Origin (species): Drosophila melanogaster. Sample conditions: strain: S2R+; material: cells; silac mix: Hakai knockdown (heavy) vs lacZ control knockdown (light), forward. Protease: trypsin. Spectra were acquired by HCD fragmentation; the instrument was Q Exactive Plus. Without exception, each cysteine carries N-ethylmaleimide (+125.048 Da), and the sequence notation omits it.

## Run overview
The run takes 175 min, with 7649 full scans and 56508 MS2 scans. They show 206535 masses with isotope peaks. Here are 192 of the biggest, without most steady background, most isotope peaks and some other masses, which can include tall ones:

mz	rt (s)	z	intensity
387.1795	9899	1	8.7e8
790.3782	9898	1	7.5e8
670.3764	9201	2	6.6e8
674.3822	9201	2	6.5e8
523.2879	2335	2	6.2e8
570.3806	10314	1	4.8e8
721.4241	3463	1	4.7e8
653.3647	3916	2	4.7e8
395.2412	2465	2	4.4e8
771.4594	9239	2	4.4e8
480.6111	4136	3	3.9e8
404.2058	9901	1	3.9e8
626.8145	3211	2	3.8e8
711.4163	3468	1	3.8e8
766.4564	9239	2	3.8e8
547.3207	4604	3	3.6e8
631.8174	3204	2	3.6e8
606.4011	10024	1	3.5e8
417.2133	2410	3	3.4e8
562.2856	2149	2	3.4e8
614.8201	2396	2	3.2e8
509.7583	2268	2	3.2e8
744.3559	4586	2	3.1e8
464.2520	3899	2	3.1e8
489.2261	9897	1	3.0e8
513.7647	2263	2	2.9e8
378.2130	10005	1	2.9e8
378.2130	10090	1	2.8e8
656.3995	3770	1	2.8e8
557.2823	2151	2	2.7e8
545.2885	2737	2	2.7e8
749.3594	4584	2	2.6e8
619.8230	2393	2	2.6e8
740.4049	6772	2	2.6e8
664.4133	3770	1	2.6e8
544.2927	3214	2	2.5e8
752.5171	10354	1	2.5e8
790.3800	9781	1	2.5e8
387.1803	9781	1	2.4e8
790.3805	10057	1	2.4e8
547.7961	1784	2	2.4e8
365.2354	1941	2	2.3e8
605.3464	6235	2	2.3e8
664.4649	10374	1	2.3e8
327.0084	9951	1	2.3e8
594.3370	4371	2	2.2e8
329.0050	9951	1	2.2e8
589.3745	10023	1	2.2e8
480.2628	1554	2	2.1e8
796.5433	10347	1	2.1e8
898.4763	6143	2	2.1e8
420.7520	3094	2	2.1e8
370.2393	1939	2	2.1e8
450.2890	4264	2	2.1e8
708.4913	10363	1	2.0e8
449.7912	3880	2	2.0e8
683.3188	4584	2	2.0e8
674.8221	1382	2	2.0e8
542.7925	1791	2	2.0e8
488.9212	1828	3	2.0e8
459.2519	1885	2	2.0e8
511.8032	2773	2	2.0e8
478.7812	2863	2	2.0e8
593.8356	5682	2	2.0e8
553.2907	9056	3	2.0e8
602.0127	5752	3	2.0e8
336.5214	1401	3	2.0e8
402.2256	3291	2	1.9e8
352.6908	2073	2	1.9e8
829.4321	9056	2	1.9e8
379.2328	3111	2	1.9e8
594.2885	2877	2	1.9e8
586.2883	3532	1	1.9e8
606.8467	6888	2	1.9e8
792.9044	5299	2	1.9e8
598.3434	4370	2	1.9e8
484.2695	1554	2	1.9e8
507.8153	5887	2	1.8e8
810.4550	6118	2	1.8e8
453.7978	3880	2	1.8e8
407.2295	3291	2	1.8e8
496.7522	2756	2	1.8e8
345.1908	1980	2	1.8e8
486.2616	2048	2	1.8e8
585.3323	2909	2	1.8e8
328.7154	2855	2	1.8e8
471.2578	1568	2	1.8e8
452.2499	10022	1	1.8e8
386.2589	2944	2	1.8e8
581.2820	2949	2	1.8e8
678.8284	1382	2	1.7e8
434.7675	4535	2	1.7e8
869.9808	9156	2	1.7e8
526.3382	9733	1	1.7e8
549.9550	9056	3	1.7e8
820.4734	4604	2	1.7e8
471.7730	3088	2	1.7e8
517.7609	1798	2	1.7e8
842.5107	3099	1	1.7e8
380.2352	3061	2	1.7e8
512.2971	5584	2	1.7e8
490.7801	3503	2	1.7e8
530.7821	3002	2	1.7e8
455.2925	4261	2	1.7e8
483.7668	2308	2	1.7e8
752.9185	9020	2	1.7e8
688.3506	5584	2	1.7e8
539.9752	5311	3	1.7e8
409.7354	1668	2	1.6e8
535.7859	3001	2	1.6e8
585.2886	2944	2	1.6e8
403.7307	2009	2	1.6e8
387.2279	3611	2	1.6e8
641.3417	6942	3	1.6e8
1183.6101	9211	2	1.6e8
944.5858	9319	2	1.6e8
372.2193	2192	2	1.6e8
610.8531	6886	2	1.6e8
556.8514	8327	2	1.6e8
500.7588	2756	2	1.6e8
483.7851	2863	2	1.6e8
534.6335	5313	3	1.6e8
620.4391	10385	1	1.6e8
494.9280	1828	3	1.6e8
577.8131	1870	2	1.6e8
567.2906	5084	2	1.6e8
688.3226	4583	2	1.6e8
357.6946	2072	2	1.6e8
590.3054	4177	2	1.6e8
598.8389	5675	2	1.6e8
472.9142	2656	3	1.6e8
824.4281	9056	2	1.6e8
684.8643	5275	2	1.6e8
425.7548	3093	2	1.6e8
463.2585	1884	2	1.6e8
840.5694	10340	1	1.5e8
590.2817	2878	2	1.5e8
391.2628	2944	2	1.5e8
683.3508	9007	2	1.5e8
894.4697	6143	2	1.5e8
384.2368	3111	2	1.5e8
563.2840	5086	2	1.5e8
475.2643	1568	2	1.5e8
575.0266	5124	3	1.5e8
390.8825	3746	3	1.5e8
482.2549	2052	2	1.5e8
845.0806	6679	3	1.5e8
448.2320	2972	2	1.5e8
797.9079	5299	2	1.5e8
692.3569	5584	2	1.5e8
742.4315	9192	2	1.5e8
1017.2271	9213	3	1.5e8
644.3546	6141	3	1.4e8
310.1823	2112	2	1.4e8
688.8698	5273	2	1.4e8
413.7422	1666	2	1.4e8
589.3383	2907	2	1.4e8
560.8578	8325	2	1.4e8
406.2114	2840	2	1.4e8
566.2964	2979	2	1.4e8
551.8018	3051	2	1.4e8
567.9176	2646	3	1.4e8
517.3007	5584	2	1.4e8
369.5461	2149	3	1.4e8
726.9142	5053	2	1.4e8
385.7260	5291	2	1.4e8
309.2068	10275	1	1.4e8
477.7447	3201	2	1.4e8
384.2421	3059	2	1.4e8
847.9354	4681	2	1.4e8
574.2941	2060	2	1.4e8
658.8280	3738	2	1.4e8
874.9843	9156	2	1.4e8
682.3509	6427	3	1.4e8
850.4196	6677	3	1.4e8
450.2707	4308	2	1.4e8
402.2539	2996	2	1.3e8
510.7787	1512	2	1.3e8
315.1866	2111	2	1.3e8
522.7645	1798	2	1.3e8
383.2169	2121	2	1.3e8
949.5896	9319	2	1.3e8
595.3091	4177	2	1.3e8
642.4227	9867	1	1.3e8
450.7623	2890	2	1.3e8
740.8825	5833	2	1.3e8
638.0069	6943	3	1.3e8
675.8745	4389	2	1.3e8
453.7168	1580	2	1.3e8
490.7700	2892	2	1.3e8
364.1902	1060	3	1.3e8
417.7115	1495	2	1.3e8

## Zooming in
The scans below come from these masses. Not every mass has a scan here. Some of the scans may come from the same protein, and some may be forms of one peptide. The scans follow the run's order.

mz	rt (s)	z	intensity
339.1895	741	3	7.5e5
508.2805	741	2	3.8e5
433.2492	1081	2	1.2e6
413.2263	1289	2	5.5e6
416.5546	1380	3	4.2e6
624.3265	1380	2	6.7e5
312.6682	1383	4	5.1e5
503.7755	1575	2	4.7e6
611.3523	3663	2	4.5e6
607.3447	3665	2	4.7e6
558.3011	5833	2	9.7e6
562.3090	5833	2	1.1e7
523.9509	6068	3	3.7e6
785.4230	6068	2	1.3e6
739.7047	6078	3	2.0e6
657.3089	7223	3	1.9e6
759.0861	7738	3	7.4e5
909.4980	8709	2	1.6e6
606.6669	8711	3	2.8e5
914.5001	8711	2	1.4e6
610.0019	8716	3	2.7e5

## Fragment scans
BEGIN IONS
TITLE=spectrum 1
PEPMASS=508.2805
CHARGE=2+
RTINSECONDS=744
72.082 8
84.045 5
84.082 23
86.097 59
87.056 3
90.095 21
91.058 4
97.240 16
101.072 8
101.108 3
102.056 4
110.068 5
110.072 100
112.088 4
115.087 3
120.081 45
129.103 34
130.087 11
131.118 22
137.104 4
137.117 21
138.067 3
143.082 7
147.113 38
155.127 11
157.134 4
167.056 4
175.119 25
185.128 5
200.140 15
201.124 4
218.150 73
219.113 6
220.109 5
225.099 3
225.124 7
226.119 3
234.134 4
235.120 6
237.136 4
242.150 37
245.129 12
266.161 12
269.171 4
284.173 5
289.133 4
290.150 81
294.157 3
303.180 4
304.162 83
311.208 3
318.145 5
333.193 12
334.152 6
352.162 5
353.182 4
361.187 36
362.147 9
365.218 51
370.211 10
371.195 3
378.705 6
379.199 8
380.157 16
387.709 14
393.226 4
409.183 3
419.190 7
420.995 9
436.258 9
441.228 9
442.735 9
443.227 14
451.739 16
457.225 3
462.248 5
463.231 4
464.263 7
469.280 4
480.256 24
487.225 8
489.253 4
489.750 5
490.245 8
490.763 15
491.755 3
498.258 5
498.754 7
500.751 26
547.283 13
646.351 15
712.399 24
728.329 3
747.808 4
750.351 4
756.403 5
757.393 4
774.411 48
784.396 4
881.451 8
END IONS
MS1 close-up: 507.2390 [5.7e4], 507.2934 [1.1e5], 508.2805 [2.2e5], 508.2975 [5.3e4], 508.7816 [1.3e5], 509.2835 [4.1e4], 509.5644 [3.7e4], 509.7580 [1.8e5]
Interpreted peaks: imm(V) at 72.08; imm(E-H2O) at 84.05; imm(K-NH3) at 84.08; imm(L/I) at 86.10; imm(Q) at 101.07; imm(K) at 101.11; imm(E) at 102.06; imm(R-NH3) at 112.09; y1 at 175.12; b2-NH3 at 225.12; b2 at 242.15; y2 at 304.16; b3-NH3 at 353.18; b3 at 370.21; y6-H2O 2+ at 378.71; y6-NH3 2+ at 379.20; y6 2+ at 387.71; y3 at 419.19; y7-H2O 2+ at 442.74; y7-NH3 2+ at 443.23; y7 2+ at 451.74; b4 at 469.28; y4 at 547.28; y5 at 646.35; b6 at 712.40; y6-H2O at 756.40; y6 at 774.41
Peptide candidates:
  LQQVKDER (almost certain)

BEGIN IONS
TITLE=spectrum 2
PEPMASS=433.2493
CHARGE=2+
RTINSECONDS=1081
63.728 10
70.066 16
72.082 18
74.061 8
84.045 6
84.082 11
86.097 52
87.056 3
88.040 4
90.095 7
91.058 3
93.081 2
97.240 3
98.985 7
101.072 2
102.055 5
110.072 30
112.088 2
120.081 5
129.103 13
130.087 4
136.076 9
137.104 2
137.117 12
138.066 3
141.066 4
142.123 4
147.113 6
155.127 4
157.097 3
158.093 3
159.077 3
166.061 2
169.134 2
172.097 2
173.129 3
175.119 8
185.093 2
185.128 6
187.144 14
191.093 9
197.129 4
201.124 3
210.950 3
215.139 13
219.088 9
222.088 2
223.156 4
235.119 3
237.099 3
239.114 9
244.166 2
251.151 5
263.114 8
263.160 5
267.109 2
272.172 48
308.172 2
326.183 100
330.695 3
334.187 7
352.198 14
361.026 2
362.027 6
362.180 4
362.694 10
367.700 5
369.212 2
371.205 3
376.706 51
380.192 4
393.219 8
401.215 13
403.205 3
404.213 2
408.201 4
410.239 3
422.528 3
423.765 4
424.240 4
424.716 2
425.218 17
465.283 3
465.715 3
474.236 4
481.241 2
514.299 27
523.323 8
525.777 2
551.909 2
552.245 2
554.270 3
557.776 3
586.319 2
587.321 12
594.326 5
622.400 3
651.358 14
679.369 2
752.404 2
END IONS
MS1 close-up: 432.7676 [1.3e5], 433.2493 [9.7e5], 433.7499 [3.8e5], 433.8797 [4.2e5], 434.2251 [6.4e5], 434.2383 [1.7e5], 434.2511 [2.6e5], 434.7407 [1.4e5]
Interpreted peaks: imm(P) at 70.07; imm(T) at 74.06; imm(E-H2O) at 84.05; imm(L/I) at 86.10; imm(E) at 102.06; imm(H) at 110.07; imm(R-NH3) at 112.09; y1-NH3 at 158.09; y1 at 175.12; a2 at 187.14; b2-H2O at 197.13; b2 at 215.14; int. HI-CO at 223.16; int. TH at 239.11; int. HI at 251.15; y2 at 272.17; y5 2+ at 326.18; b3-H2O at 334.19; b3 at 352.20; int. HIE-H2O at 362.18; y6-H2O 2+ at 367.70; y6 2+ at 376.71; int. HIE at 380.19; y3 at 401.22; p-H2O 2+ at 424.24; b4 at 465.28; int. THIE at 481.24; y4 at 514.30; b5 at 594.33; y5 at 651.36; y6 at 752.40
Peptide candidates:
  ITHIEPR (almost certain)

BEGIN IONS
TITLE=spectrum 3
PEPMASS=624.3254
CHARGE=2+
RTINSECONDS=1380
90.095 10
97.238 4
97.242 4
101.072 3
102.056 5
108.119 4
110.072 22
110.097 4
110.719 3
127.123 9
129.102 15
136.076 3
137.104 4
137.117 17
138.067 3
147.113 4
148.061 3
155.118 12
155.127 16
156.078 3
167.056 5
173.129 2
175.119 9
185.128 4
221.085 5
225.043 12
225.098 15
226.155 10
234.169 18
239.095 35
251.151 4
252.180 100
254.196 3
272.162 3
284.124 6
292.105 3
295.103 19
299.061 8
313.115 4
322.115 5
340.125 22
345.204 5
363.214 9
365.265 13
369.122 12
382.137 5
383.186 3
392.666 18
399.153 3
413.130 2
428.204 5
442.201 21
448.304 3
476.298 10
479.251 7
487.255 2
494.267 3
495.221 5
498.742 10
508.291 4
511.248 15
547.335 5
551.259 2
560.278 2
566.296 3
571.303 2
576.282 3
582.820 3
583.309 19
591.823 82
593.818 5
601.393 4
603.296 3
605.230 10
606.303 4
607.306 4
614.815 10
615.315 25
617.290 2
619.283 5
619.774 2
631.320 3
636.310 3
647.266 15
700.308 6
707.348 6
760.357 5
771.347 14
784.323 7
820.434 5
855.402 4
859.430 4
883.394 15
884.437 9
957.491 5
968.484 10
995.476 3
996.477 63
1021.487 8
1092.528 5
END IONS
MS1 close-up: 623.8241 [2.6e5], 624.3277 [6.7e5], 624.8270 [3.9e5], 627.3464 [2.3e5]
Interpreted peaks: imm(H) at 110.07; imm(Y) at 136.08; y1-H2O at 137.12; y1 at 155.13; y2-H2O at 234.17; y2 at 252.18; int. SDH-H2O at 322.12; int. SDH at 340.13; y3 at 365.27; b6 2+ at 392.67; b7 2+ at 442.20; b8 2+ at 498.74; y5 at 601.39; b5 at 647.27; b6 at 784.32; a7 at 855.40; b7 at 883.39; a8 at 968.48; b8 at 996.48
Peptide candidates:
  YR[+10.0083]DSDHVLPK[+8.0142] (highly likely)

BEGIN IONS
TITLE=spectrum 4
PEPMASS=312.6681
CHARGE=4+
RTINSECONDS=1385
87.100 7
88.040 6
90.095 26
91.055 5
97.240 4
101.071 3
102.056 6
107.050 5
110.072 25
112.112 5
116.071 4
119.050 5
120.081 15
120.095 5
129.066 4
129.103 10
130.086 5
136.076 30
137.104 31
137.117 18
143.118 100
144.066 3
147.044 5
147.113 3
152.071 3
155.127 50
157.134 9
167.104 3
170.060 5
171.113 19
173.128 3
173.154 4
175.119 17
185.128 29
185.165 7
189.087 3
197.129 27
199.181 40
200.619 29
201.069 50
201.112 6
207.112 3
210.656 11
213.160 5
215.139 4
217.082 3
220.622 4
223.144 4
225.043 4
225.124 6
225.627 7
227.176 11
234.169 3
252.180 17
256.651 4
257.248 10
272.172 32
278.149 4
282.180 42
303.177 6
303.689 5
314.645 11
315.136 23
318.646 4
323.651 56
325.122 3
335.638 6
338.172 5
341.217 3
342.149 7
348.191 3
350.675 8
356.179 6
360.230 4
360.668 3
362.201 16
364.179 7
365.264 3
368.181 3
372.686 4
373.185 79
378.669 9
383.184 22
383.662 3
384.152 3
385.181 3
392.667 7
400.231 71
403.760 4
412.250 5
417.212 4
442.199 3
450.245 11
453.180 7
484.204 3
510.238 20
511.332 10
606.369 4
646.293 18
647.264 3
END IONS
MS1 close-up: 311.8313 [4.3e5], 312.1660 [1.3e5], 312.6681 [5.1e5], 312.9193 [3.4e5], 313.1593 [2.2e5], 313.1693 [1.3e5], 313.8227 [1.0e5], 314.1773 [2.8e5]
Interpreted peaks: imm(D) at 88.04; imm(H) at 110.07; imm(Y) at 136.08; y1-H2O at 137.12; y1 at 155.13; y2-H2O at 234.17; y2 at 252.18; y9 3+ at 362.20; y3 at 365.26; b6-H2O 2+ at 383.66; b6-NH3 2+ at 384.15; b6 2+ at 392.67; a3 at 417.21; b7 2+ at 442.20; b5 at 647.26
Peptide candidates:
  YR[+10.0083]DSDHVLPK[+8.0142] (about even)

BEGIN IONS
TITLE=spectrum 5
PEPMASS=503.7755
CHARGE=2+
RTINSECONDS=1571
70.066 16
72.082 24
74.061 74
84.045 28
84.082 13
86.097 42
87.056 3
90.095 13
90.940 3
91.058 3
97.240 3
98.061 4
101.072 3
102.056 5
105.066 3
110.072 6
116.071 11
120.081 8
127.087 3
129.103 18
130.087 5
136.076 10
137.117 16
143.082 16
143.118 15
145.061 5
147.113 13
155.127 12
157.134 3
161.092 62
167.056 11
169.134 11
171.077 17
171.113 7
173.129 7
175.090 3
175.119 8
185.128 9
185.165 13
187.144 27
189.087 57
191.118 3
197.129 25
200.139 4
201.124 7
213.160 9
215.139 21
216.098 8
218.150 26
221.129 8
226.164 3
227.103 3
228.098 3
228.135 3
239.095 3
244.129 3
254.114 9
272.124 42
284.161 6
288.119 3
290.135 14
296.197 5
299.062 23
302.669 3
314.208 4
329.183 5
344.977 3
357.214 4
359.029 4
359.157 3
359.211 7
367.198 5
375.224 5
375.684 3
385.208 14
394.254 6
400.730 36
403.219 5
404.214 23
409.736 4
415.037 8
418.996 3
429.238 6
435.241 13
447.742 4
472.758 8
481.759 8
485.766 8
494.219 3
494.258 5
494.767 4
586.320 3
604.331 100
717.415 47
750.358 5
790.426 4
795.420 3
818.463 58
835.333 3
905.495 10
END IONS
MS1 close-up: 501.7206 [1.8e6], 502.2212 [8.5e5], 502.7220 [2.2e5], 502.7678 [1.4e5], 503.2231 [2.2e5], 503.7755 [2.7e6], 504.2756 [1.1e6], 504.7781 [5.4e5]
Interpreted peaks: imm(V) at 72.08; a1 at 74.06; imm(E-H2O) at 84.05; imm(K-NH3) at 84.08; imm(L/I) at 86.10; imm(E) at 102.06; y1-H2O at 129.10; y1-NH3 at 130.09; y1 at 147.11; a2 at 161.09; b2-H2O at 171.08; int. LV-CO at 185.17; int. TL-CO at 187.14; b2 at 189.09; int. TL-H2O at 197.13; y2-H2O at 200.14; y2-NH3 at 201.12; int. LV at 213.16; int. TL at 215.14; y2 at 218.15; y5-H2O 2+ at 244.13; b3-H2O at 272.12; int. TGE at 288.12; b3 at 290.14; int. TLV-H2O at 296.20; y6 2+ at 302.67; int. TLV at 314.21; y3-H2O at 329.18; int. TGEA at 359.16; y7 2+ at 359.21; a4 at 375.22; b4-H2O at 385.21; y8-H2O 2+ at 400.73; b4 at 403.22; y4 at 404.21; y8 2+ at 409.74; p-H2O 2+ at 494.77; y6-H2O at 586.32; y6 at 604.33; y7 at 717.42; y8 at 818.46; y9 at 905.50
Peptide candidates:
  TSTLVTGEAK (almost certain)

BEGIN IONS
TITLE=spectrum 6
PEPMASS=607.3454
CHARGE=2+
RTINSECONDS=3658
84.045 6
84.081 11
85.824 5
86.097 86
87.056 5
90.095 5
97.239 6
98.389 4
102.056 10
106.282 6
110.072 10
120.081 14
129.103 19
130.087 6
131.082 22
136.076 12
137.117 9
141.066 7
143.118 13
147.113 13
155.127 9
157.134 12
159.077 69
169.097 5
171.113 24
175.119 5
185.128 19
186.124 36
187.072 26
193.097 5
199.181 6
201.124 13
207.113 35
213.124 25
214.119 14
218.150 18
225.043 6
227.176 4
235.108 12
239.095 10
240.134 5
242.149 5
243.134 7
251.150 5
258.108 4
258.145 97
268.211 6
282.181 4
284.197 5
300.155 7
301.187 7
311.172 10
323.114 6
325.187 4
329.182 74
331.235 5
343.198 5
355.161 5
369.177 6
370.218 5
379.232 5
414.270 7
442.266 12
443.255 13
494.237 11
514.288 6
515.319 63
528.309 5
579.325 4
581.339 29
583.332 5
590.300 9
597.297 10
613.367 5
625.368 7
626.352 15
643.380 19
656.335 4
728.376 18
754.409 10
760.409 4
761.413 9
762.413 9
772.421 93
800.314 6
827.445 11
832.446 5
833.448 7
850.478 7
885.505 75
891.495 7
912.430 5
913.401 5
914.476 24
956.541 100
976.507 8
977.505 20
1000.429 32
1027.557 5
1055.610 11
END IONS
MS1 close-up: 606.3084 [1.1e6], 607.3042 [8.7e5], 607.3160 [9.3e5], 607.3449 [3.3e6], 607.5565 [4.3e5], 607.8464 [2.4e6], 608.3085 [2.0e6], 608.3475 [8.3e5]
Interpreted peaks: imm(E-H2O) at 84.05; imm(K-NH3) at 84.08; imm(L/I) at 86.10; imm(E) at 102.06; y1-H2O at 129.10; y1-NH3 at 130.09; a2 at 131.08; b2-H2O at 141.07; int. AV-CO at 143.12; y1 at 147.11; int. AI-CO at 157.13; b2 at 159.08; int. AV at 171.11; int. AI at 185.13; y2-NH3 at 201.12; y2 at 218.15; b3-H2O at 240.13; int. AVA at 242.15; int. IE at 243.13; int. EQ at 258.11; b3 at 258.15; int. VAI at 284.20; a4 at 301.19; b4-H2O at 311.17; b4 at 329.18; y3 at 331.24; int. EQP at 355.16; a5 at 414.27; b5 at 442.27; y8 2+ at 443.26; y5 at 515.32; y10 2+ at 528.31; y6-H2O at 625.37; y6-NH3 at 626.35; y6 at 643.38; y7-H2O at 754.41; y7 at 772.42; y8 at 885.51; y9 at 956.54; y10 at 1055.61
Peptide candidates:
  SAVAIEQPSIAK (almost certain)

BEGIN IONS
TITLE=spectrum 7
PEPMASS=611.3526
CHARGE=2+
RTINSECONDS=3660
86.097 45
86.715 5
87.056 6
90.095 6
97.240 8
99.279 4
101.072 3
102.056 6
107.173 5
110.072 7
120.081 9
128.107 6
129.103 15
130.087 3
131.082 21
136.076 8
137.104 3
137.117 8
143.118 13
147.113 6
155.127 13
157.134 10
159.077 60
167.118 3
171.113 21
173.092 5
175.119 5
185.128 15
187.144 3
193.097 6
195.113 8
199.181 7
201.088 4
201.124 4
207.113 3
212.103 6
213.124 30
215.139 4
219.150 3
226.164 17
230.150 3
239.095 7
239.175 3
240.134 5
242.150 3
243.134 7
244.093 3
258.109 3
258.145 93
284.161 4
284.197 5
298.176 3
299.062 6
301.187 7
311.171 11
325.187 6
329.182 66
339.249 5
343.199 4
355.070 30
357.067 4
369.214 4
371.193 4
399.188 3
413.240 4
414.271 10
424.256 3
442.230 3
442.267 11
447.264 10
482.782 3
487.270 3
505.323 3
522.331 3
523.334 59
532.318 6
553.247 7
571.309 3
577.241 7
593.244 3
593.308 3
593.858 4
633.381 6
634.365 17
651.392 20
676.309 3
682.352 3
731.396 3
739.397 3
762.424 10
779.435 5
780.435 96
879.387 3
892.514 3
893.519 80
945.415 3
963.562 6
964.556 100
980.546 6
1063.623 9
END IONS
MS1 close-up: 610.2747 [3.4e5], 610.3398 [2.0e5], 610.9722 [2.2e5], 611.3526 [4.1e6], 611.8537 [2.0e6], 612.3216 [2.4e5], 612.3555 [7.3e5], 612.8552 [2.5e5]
Relative to scan 6, this peptide measures about 8.01 Da heavier. Recurring here: scan 6's b2, b3, b4 and b5. Moved by the same mass: that scan's y1 to 155.13, y2 to 226.16, y3 to 339.25, y5 to 523.33, y6 to 651.39.
Interpreted peaks: imm(L/I) at 86.10; imm(Q) at 101.07; imm(E) at 102.06; a2 at 131.08; y1-H2O at 137.12; int. AV-CO at 143.12; y1 at 155.13; int. AI-CO at 157.13; b2 at 159.08; int. AV at 171.11; int. AI at 185.13; int. SI at 201.12; int. IE-CO at 215.14; y2 at 226.16; a3 at 230.15; b3-H2O at 240.13; int. AVA at 242.15; int. IE at 243.13; int. EQ at 258.11; b3 at 258.15; int. VAI at 284.20; int. PSI at 298.18; a4 at 301.19; b4-H2O at 311.17; b4 at 329.18; y3 at 339.25; int. PSIA at 369.21; int. IEQ at 371.19; int. VAIE at 413.24; a5 at 414.27; b5-H2O at 424.26; int. AIEQ at 442.23; b5 at 442.27; y8 2+ at 447.26; y9 2+ at 482.78; y5-H2O at 505.32; y5 at 523.33; y10 2+ at 532.32; b6 at 571.31; y6-H2O at 633.38; y6-NH3 at 634.37; y6 at 651.39; y7-H2O at 762.42; y7 at 780.44; y8 at 893.52; y9 at 964.56; y10 at 1063.62
Peptide candidates:
  SAVAIEQPSIAK[+8.0142] (almost certain)

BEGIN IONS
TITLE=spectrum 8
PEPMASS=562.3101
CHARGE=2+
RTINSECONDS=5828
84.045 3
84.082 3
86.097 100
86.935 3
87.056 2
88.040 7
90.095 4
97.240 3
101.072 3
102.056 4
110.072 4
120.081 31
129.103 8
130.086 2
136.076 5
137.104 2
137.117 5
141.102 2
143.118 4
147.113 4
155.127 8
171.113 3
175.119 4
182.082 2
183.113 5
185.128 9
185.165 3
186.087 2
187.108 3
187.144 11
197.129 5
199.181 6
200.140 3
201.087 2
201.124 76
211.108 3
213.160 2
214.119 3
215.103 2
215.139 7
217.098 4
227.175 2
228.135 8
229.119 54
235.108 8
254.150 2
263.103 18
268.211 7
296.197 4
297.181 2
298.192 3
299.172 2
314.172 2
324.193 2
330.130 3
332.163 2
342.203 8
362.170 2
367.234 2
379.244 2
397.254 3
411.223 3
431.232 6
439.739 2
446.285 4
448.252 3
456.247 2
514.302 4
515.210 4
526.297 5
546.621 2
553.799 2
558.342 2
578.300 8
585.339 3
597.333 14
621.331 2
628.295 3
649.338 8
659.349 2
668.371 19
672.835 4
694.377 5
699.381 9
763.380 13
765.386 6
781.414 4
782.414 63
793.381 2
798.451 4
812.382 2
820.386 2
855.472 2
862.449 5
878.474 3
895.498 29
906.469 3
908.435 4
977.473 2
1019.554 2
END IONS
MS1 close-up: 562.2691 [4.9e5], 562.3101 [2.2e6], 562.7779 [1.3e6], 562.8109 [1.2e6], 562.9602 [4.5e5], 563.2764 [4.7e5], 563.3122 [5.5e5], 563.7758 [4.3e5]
Interpreted peaks: imm(E-H2O) at 84.05; imm(L/I) at 86.10; imm(N) at 87.06; a1 at 88.04; imm(E) at 102.06; y1-H2O at 137.12; y1 at 155.13; int. NA at 186.09; int. LI-CO at 199.18; int. IN-CO at 200.14; int. AE at 201.09; a2 at 201.12; b2-H2O at 211.11; int. LI at 227.18; int. IN at 228.14; b2 at 229.12; y2 at 268.21; y5 2+ at 299.17; b3-H2O at 324.19; int. AEE at 330.13; b3 at 342.20; y3-H2O at 379.24; y3 at 397.25; y8-NH3 2+ at 439.74; y8 2+ at 448.25; b4 at 456.25; y4 at 526.30; p-NH3 2+ at 553.80; y5 at 597.33; y6 at 668.37; y7-NH3 at 765.39; y7 at 782.41; y8-NH3 at 878.47; y8 at 895.50
Peptide candidates:
  DLINAAEELK[+8.0142] (almost certain)

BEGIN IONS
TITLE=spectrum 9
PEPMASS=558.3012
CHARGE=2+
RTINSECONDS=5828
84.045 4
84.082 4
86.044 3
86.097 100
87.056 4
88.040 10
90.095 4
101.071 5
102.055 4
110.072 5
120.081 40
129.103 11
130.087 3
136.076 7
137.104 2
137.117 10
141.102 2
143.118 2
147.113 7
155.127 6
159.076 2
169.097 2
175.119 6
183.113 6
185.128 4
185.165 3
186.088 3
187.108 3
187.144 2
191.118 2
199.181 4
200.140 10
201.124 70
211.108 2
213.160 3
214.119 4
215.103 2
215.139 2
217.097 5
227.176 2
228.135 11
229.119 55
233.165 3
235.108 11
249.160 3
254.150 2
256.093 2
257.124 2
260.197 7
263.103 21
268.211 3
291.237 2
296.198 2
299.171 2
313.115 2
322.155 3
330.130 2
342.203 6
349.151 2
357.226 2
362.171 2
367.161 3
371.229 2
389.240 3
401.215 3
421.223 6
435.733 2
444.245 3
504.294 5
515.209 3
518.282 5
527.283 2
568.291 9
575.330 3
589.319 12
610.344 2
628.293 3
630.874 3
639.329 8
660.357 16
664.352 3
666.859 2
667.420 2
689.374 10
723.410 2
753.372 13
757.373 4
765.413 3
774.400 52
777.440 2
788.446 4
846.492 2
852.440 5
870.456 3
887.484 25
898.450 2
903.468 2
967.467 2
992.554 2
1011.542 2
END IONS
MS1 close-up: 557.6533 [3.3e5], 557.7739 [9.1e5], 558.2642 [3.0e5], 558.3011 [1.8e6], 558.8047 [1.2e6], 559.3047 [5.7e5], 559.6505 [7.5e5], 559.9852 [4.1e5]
Relative to scan 8, this peptide measures about 8.02 Da lighter. The peaks in common include that scan's b2 and b3. Moved by the same mass: scan 8's y1 to 147.11, y2 to 260.20, y3 to 389.24, y4 to 518.28, y5 to 589.32.
Interpreted peaks: imm(E-H2O) at 84.05; imm(K-NH3) at 84.08; imm(L/I) at 86.10; imm(N) at 87.06; a1 at 88.04; imm(E) at 102.06; y1-H2O at 129.10; y1-NH3 at 130.09; y1 at 147.11; int. NA at 186.09; int. LI-CO at 199.18; int. IN-CO at 200.14; a2 at 201.12; b2-H2O at 211.11; int. LI at 227.18; int. IN at 228.14; b2 at 229.12; int. NAA at 257.12; y2 at 260.20; int. INA at 299.17; int. AEE at 330.13; b3 at 342.20; y3-H2O at 371.23; y3 at 389.24; y8-NH3 2+ at 435.73; y8 2+ at 444.25; y4 at 518.28; b5 at 527.28; y5 at 589.32; y6 at 660.36; y7-NH3 at 757.37; y7 at 774.40; y8-NH3 at 870.46; y8 at 887.48
Peptide candidates:
  DLINAAEELK (almost certain)

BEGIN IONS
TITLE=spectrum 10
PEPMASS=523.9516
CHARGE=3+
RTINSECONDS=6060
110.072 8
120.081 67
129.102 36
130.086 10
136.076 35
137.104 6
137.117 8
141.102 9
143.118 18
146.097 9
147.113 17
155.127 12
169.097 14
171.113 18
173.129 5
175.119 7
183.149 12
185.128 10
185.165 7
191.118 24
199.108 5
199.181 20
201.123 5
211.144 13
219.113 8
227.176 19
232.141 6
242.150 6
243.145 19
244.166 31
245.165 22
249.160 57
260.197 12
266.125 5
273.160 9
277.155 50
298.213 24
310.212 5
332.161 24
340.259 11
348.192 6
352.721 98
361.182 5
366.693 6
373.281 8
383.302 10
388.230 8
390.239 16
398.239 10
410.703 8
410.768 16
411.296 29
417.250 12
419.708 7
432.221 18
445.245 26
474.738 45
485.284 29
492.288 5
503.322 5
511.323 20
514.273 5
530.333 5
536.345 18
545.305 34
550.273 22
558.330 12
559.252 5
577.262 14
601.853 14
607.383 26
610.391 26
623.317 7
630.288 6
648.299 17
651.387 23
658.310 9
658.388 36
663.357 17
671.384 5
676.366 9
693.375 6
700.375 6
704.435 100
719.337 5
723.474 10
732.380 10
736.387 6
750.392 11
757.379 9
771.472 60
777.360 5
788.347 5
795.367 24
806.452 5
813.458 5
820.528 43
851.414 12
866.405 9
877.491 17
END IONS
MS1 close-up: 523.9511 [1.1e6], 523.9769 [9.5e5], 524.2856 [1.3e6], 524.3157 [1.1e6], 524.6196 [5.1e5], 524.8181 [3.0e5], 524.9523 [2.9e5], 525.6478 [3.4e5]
Interpreted peaks: imm(F) at 120.08; y1-H2O at 129.10; y1-NH3 at 130.09; imm(Y) at 136.08; y1 at 147.11; a2 at 191.12; b2 at 219.11; y2 at 260.20; int. PAY at 332.16; int. AYL at 348.19; y6 2+ at 352.72; y3 at 373.28; int. PAYL at 445.25; y4 at 536.35; int. PAYLL at 558.33; y5 at 607.38; b5 at 623.32; y12 2+ at 676.37; y6 at 704.44; b7-H2O at 777.36; b7 at 795.37; b8 at 866.41
Peptide candidates:
  AFKEFDGAPAYLLK (almost certain)
Probably co-isolated: YIILLAEGR, 2+, precursor 524.32. Ions: y1 at 175.12; y2 at 232.14; b2 at 277.16; y3 at 361.18; b3 at 390.24; y4 at 432.22; b4 at 503.32; y5 at 545.31; y6 at 658.39; y7 at 771.47

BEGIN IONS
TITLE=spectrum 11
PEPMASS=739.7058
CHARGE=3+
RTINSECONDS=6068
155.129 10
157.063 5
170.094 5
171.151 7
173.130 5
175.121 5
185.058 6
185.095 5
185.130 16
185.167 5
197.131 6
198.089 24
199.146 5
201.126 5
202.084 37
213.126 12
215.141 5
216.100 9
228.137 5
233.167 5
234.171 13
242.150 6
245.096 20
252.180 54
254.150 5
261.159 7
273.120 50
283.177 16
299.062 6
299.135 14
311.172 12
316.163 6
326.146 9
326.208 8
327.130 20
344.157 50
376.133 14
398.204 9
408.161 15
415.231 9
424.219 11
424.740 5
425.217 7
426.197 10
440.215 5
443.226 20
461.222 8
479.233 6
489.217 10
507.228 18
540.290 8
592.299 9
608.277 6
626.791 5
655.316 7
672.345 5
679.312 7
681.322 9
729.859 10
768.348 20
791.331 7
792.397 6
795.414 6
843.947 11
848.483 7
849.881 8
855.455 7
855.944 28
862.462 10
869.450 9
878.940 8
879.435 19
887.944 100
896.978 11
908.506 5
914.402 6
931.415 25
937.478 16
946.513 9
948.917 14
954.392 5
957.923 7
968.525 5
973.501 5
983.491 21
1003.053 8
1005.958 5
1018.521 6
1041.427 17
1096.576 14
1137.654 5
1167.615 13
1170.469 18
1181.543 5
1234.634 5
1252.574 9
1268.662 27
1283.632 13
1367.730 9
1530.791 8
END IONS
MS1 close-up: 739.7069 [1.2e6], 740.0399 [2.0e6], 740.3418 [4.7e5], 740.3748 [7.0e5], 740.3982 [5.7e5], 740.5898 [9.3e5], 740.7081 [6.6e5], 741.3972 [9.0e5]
Interpreted peaks: b2-NH3 at 185.06; y2-NH3 at 201.13; b2 at 202.08; int. AAV at 242.15; b3 at 273.12; a4 at 316.16; b4-H2O at 326.15; b4-NH3 at 327.13; b4 at 344.16; int. PM[+15.9949]Y at 408.16; a5 at 415.23; b5-H2O at 425.22; b5-NH3 at 426.20; b5 at 443.23; int. VPM[+15.9949]Y at 507.23; y5 at 540.29; int. PM[+15.9949]YVT at 608.28; y6 at 655.32; int. PM[+15.9949]YVTA at 679.31; y16-CH4SO 2+ at 855.94; y8 at 869.45; y16-H2O 2+ at 878.94; y16-NH3 2+ at 879.44; y16 2+ at 887.94; y17 2+ at 937.48; y9 at 983.49; y10 at 1096.58; y11 at 1167.62; y12 at 1268.66; y13 at 1367.73; y14 at 1530.79
Peptide candidates:
  SNAAVPM[+15.9949]YVTALNTLDNHAAK (almost certain)

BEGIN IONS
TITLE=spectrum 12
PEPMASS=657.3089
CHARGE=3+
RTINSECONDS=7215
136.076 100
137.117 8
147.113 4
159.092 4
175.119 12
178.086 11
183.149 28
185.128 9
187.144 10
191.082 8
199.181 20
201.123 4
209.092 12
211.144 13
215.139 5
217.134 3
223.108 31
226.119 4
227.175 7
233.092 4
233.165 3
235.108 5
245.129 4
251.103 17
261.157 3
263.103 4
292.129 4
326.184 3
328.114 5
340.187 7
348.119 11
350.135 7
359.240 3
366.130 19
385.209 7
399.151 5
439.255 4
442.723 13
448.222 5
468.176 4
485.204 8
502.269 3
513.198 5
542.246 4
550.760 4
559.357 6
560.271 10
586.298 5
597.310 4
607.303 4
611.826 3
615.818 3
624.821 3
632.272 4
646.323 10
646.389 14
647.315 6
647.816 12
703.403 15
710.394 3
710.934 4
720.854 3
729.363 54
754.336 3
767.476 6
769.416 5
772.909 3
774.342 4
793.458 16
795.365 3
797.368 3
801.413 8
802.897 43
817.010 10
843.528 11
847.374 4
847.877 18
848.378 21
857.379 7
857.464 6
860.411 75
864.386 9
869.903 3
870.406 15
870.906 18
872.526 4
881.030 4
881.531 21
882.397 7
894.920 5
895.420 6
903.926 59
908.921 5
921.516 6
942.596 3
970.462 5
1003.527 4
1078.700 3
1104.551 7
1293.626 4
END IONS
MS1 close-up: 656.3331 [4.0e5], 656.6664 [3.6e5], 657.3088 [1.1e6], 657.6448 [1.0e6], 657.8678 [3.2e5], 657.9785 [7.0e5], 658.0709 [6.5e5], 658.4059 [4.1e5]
Interpreted peaks: imm(Y) at 136.08; y1 at 175.12; int. PI-CO at 183.15; int. IT-CO at 187.14; int. PI at 211.14; int. IT at 215.14; int. FP-CO at 217.13; a2 at 223.11; b2-H2O at 233.09; int. DF-CO at 235.11; int. FP at 245.13; b2 at 251.10; int. DF at 263.10; b3-H2O at 348.12; int. SDF at 350.14; b3 at 366.13; y5 2+ at 385.21; y6 2+ at 442.72; a4 at 485.20; b4 at 513.20; y8-NH3 2+ at 542.25; y8 2+ at 550.76; y9 2+ at 607.30; y10-NH3 2+ at 647.32; y11-NH3 2+ at 720.85; y11 2+ at 729.36; y5 at 769.42; y12 2+ at 802.90; y13 2+ at 860.41; b7 at 870.41; y14-H2O 2+ at 894.92; y14-NH3 2+ at 895.42; y14 2+ at 903.93; y10-NH3 at 1293.63
Peptide candidates:
  YSDFFPITDDRYFQR (almost certain)
Probably co-isolated: GVSHADDLSYQFSSLLAR, 3+, precursor 656.00. Ions: y3 at 359.24; y5 at 559.36; y6 at 646.39; y7 at 793.46; b8 at 795.37; b9 at 882.40; y8 at 921.52

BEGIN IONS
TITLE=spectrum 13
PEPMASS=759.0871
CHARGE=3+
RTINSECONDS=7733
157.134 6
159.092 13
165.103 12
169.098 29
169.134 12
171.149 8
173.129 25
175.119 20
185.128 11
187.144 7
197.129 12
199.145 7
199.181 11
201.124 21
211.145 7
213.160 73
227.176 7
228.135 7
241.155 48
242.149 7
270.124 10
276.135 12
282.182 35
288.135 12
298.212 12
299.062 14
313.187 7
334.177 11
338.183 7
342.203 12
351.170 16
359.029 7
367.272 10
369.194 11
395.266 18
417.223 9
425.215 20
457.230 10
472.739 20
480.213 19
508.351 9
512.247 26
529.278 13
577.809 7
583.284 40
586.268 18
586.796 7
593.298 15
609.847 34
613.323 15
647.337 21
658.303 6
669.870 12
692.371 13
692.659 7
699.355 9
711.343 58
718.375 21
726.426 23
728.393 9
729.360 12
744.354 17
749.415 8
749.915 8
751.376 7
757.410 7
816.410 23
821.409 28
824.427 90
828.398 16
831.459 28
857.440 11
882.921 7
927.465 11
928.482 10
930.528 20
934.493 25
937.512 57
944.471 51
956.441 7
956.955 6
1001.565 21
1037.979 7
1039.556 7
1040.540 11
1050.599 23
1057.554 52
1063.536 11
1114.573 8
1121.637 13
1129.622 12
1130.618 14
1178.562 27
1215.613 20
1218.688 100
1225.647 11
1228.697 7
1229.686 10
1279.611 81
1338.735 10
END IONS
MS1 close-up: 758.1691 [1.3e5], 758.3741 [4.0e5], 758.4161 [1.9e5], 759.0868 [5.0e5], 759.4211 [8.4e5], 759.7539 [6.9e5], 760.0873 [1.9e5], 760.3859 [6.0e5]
Interpreted peaks: int. AL-CO at 157.13; int. PA at 169.10; a2 at 173.13; y1 at 175.12; int. AL at 185.13; int. LI-CO at 199.18; b2 at 201.12; int. LP at 211.15; int. LI at 227.18; int. QL at 242.15; int. LPA at 282.18; int. ALI at 298.21; int. AQL at 313.19; y2 at 338.18; int. LPAL at 395.27; y3 at 425.22; b9 2+ at 472.74; int. PALII at 508.35; y4 at 512.25; b10 2+ at 529.28; b11 2+ at 577.81; y5 at 583.28; y11 2+ at 609.85; b12 2+ at 613.32; b13 2+ at 669.87; y6 at 711.34; b8 at 816.41; y7 at 824.43; y8 at 937.51; b9 at 944.47; y9 at 1050.60; b10 at 1057.55; y10 at 1121.64; y11 at 1218.69; b12 at 1225.65; b13 at 1338.74
Peptide candidates:
  TVEKTDAAQLPALIIQASSYR (almost certain)

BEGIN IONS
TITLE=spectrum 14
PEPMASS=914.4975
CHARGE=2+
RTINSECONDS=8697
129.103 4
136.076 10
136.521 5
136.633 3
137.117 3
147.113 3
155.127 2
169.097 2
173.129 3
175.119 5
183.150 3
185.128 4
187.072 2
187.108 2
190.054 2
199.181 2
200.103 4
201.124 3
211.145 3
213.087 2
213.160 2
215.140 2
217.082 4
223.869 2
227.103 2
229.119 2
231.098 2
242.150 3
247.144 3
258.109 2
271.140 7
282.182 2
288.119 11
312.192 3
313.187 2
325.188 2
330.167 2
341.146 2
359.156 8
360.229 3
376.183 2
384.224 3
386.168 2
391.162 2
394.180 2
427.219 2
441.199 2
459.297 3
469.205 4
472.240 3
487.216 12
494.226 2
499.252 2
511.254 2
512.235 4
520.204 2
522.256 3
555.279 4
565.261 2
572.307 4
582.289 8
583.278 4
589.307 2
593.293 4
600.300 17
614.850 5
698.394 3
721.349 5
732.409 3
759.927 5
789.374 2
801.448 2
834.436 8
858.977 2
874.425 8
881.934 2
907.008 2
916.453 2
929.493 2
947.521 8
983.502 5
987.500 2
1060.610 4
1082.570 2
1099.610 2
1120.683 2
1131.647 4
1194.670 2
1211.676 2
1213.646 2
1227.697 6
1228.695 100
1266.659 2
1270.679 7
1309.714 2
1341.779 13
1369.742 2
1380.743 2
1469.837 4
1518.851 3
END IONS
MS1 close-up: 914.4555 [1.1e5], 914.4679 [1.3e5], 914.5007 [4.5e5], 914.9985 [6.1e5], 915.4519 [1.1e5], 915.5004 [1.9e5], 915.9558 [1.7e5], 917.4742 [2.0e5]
Interpreted peaks: imm(Y) at 136.08; int. PA at 169.10; int. LP-CO at 183.15; y1 at 185.13; int. DA at 187.07; int. AQ at 200.10; int. LP at 211.15; b2 at 217.08; int. QL at 242.15; int. DAA at 258.11; int. AAQ at 271.14; int. LPA at 282.18; b3 at 288.12; int. AQL at 313.19; b4-H2O at 341.15; b4 at 359.16; int. AAQL at 384.22; int. DAAQ at 386.17; b5-H2O at 469.21; b5 at 487.22; y4 at 522.26; a6 at 572.31; b6-H2O at 582.29; b6-NH3 at 583.28; y5 at 593.29; b6 at 600.30; y11 2+ at 614.85; y6 at 721.35; y7 at 834.44; y8 at 947.52; y9 at 1060.61; y10 at 1131.65; y11-NH3 at 1211.68; y11 at 1228.70; y12 at 1341.78; y13 at 1469.84
Peptide candidates:
  TDAAQLPALIIQASSYR[+10.0083] (almost certain)

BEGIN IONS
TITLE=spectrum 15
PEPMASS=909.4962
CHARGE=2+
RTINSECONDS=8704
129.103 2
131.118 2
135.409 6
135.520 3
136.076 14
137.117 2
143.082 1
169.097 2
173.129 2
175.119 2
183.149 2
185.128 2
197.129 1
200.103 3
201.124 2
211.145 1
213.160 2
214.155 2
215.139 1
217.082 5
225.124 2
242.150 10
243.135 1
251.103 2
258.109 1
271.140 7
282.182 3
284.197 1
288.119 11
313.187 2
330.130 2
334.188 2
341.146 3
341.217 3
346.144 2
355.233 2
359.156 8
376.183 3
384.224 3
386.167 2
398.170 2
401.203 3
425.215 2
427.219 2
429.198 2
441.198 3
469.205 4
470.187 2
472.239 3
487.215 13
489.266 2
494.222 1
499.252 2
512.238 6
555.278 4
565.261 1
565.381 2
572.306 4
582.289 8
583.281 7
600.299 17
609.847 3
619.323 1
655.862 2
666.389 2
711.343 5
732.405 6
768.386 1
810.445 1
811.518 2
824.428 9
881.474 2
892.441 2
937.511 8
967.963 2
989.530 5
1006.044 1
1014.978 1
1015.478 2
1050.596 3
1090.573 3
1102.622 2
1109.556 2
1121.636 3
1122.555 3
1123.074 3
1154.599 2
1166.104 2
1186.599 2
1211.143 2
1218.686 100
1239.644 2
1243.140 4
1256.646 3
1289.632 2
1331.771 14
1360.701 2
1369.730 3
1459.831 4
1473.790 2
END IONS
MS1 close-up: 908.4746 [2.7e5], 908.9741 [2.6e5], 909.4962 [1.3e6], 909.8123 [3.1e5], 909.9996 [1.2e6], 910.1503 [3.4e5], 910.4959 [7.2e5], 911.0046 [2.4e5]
Against scan 14, this peptide measures about 10.00 Da lighter. The peaks in common include scan 14's b2, b3, b4, b5 and b6. Shifted by that mass: scan 14's y1 to 175.12, y5 to 583.28, y6 to 711.34, y7 to 824.43, y8 to 937.51.
Interpreted peaks: imm(Y) at 136.08; int. AA at 143.08; int. PA at 169.10; y1 at 175.12; int. LP-CO at 183.15; int. AL at 185.13; int. AQ at 200.10; int. LP at 211.15; int. QL-CO at 214.16; b2 at 217.08; int. QL at 242.15; int. SY at 251.10; int. DAA at 258.11; int. AAQ at 271.14; int. LPA at 282.18; b3 at 288.12; int. AQL at 313.19; b4-H2O at 341.15; int. IIQ at 355.23; b4 at 359.16; int. AAQL at 384.22; int. DAAQ at 386.17; y3 at 425.22; b5-H2O at 469.21; b5-NH3 at 470.19; b5 at 487.22; a6 at 572.31; b6-H2O at 582.29; y5 at 583.28; b6 at 600.30; y11 2+ at 609.85; y12 2+ at 666.39; y6 at 711.34; b8 at 768.39; y7 at 824.43; b9 at 881.47; y8 at 937.51; y9 at 1050.60; y10 at 1121.64; y11 at 1218.69; y12 at 1331.77; y13 at 1459.83
Peptide candidates:
  TDAAQLPALIIQASSYR (almost certain)

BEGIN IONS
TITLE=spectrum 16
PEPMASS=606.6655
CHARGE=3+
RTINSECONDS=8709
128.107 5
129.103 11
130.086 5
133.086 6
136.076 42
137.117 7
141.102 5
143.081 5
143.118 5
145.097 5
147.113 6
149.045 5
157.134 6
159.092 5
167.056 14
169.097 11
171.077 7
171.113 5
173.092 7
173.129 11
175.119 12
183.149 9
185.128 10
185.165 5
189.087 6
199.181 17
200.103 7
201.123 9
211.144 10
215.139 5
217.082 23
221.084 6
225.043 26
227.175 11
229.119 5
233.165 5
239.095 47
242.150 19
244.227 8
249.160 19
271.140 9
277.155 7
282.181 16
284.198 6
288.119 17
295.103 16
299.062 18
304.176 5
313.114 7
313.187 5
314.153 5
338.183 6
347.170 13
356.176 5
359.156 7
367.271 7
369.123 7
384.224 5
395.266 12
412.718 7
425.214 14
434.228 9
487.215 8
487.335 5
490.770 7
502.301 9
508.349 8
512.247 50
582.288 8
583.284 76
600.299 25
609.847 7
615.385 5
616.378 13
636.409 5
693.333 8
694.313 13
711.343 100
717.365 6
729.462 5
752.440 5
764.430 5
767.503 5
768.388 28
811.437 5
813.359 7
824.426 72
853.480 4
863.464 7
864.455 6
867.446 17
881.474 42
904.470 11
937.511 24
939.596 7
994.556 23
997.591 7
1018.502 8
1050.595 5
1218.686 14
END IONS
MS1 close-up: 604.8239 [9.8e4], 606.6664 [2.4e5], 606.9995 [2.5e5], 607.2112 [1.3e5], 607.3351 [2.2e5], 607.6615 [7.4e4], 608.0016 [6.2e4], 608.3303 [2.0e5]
Same neutral mass as scan 15, in a different charge state and at about the same time. Recurring here: scan 15's y3, y5, y6, y7, y8, y9, y11 and y11 2+.
Interpreted peaks: imm(Y) at 136.08; int. PA-CO at 141.10; int. AA at 143.08; int. AL-CO at 157.13; int. PA at 169.10; y1 at 175.12; int. LP-CO at 183.15; int. AL at 185.13; a2 at 189.09; int. LI-CO at 199.18; int. AQ at 200.10; int. LP at 211.14; b2 at 217.08; int. LI at 227.18; int. QL at 242.15; int. AAQ at 271.14; int. LPA at 282.18; b3 at 288.12; int. AQL at 313.19; y2 at 338.18; y6-H2O 2+ at 347.17; y6 2+ at 356.18; b4 at 359.16; int. AAQL at 384.22; int. LPAL at 395.27; y7 2+ at 412.72; y3 at 425.21; b5 at 487.22; int. PALII at 508.35; y4 at 512.25; b6-H2O at 582.29; y5 at 583.28; b6 at 600.30; y11 2+ at 609.85; int. PALIIQ at 636.41; y6-H2O at 693.33; y6-NH3 at 694.31; y6 at 711.34; b8 at 768.39; y7 at 824.43; a9 at 853.48; b9-H2O at 863.46; b9-NH3 at 864.46; b9 at 881.47; y8 at 937.51; b10 at 994.56; y9 at 1050.60; y11 at 1218.69
Peptide candidates:
  TDAAQLPALIIQASSYR (almost certain)

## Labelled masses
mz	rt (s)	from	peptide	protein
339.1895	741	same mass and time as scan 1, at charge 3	LQQVKDER	LD45607p (Q7KTG0)
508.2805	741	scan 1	LQQVKDER	LD45607p (Q7KTG0)
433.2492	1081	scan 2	ITHIEPR	LD45607p (Q7KTG0)
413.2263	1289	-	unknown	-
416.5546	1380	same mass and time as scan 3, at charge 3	YR[+10.0083]DSDHVLPK[+8.0142]	LD45607p (Q7KTG0)
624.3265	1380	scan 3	YR[+10.0083]DSDHVLPK[+8.0142]	LD45607p (Q7KTG0)
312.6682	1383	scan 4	YR[+10.0083]DSDHVLPK[+8.0142] (only a guess)	LD45607p (Q7KTG0), if the peptide is right
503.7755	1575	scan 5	TSTLVTGEAK	LD45607p (Q7KTG0)
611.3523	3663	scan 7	SAVAIEQPSIAK[+8.0142]	LD45607p (Q7KTG0)
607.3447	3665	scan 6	SAVAIEQPSIAK	LD45607p (Q7KTG0)
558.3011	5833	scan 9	DLINAAEELK	LD45607p (Q7KTG0)
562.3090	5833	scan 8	DLINAAEELK[+8.0142]	LD45607p (Q7KTG0)
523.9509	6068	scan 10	AFKEFDGAPAYLLK	LD45607p (Q7KTG0)
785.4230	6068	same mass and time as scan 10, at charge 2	AFKEFDGAPAYLLK	LD45607p (Q7KTG0)
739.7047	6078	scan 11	SNAAVPM[+15.9949]YVTALNTLDNHAAK	LD45607p (Q7KTG0)
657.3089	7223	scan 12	YSDFFPITDDRYFQR	LD45607p (Q7KTG0)
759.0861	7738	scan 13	TVEKTDAAQLPALIIQASSYR	LD45607p (Q7KTG0)
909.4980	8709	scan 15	TDAAQLPALIIQASSYR	LD45607p (Q7KTG0)
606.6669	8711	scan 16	TDAAQLPALIIQASSYR	LD45607p (Q7KTG0)
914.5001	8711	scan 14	TDAAQLPALIIQASSYR[+10.0083]	LD45607p (Q7KTG0)
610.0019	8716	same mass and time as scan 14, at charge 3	TDAAQLPALIIQASSYR[+10.0083]	LD45607p (Q7KTG0)

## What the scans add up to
- Scans 1, 2, 3, 5, 6, 7, 8, 9, 10, 11, 12, 13, 14, 15 and 16: 11 peptides of LD45607p (CG31879, Q7KTG0). These scans cover residues 52-61, 66-122, 222-231, 264-271, 286-292, 391-400, 421-432 and 438-451 of its 570 residues. Scan 4 may belong here too.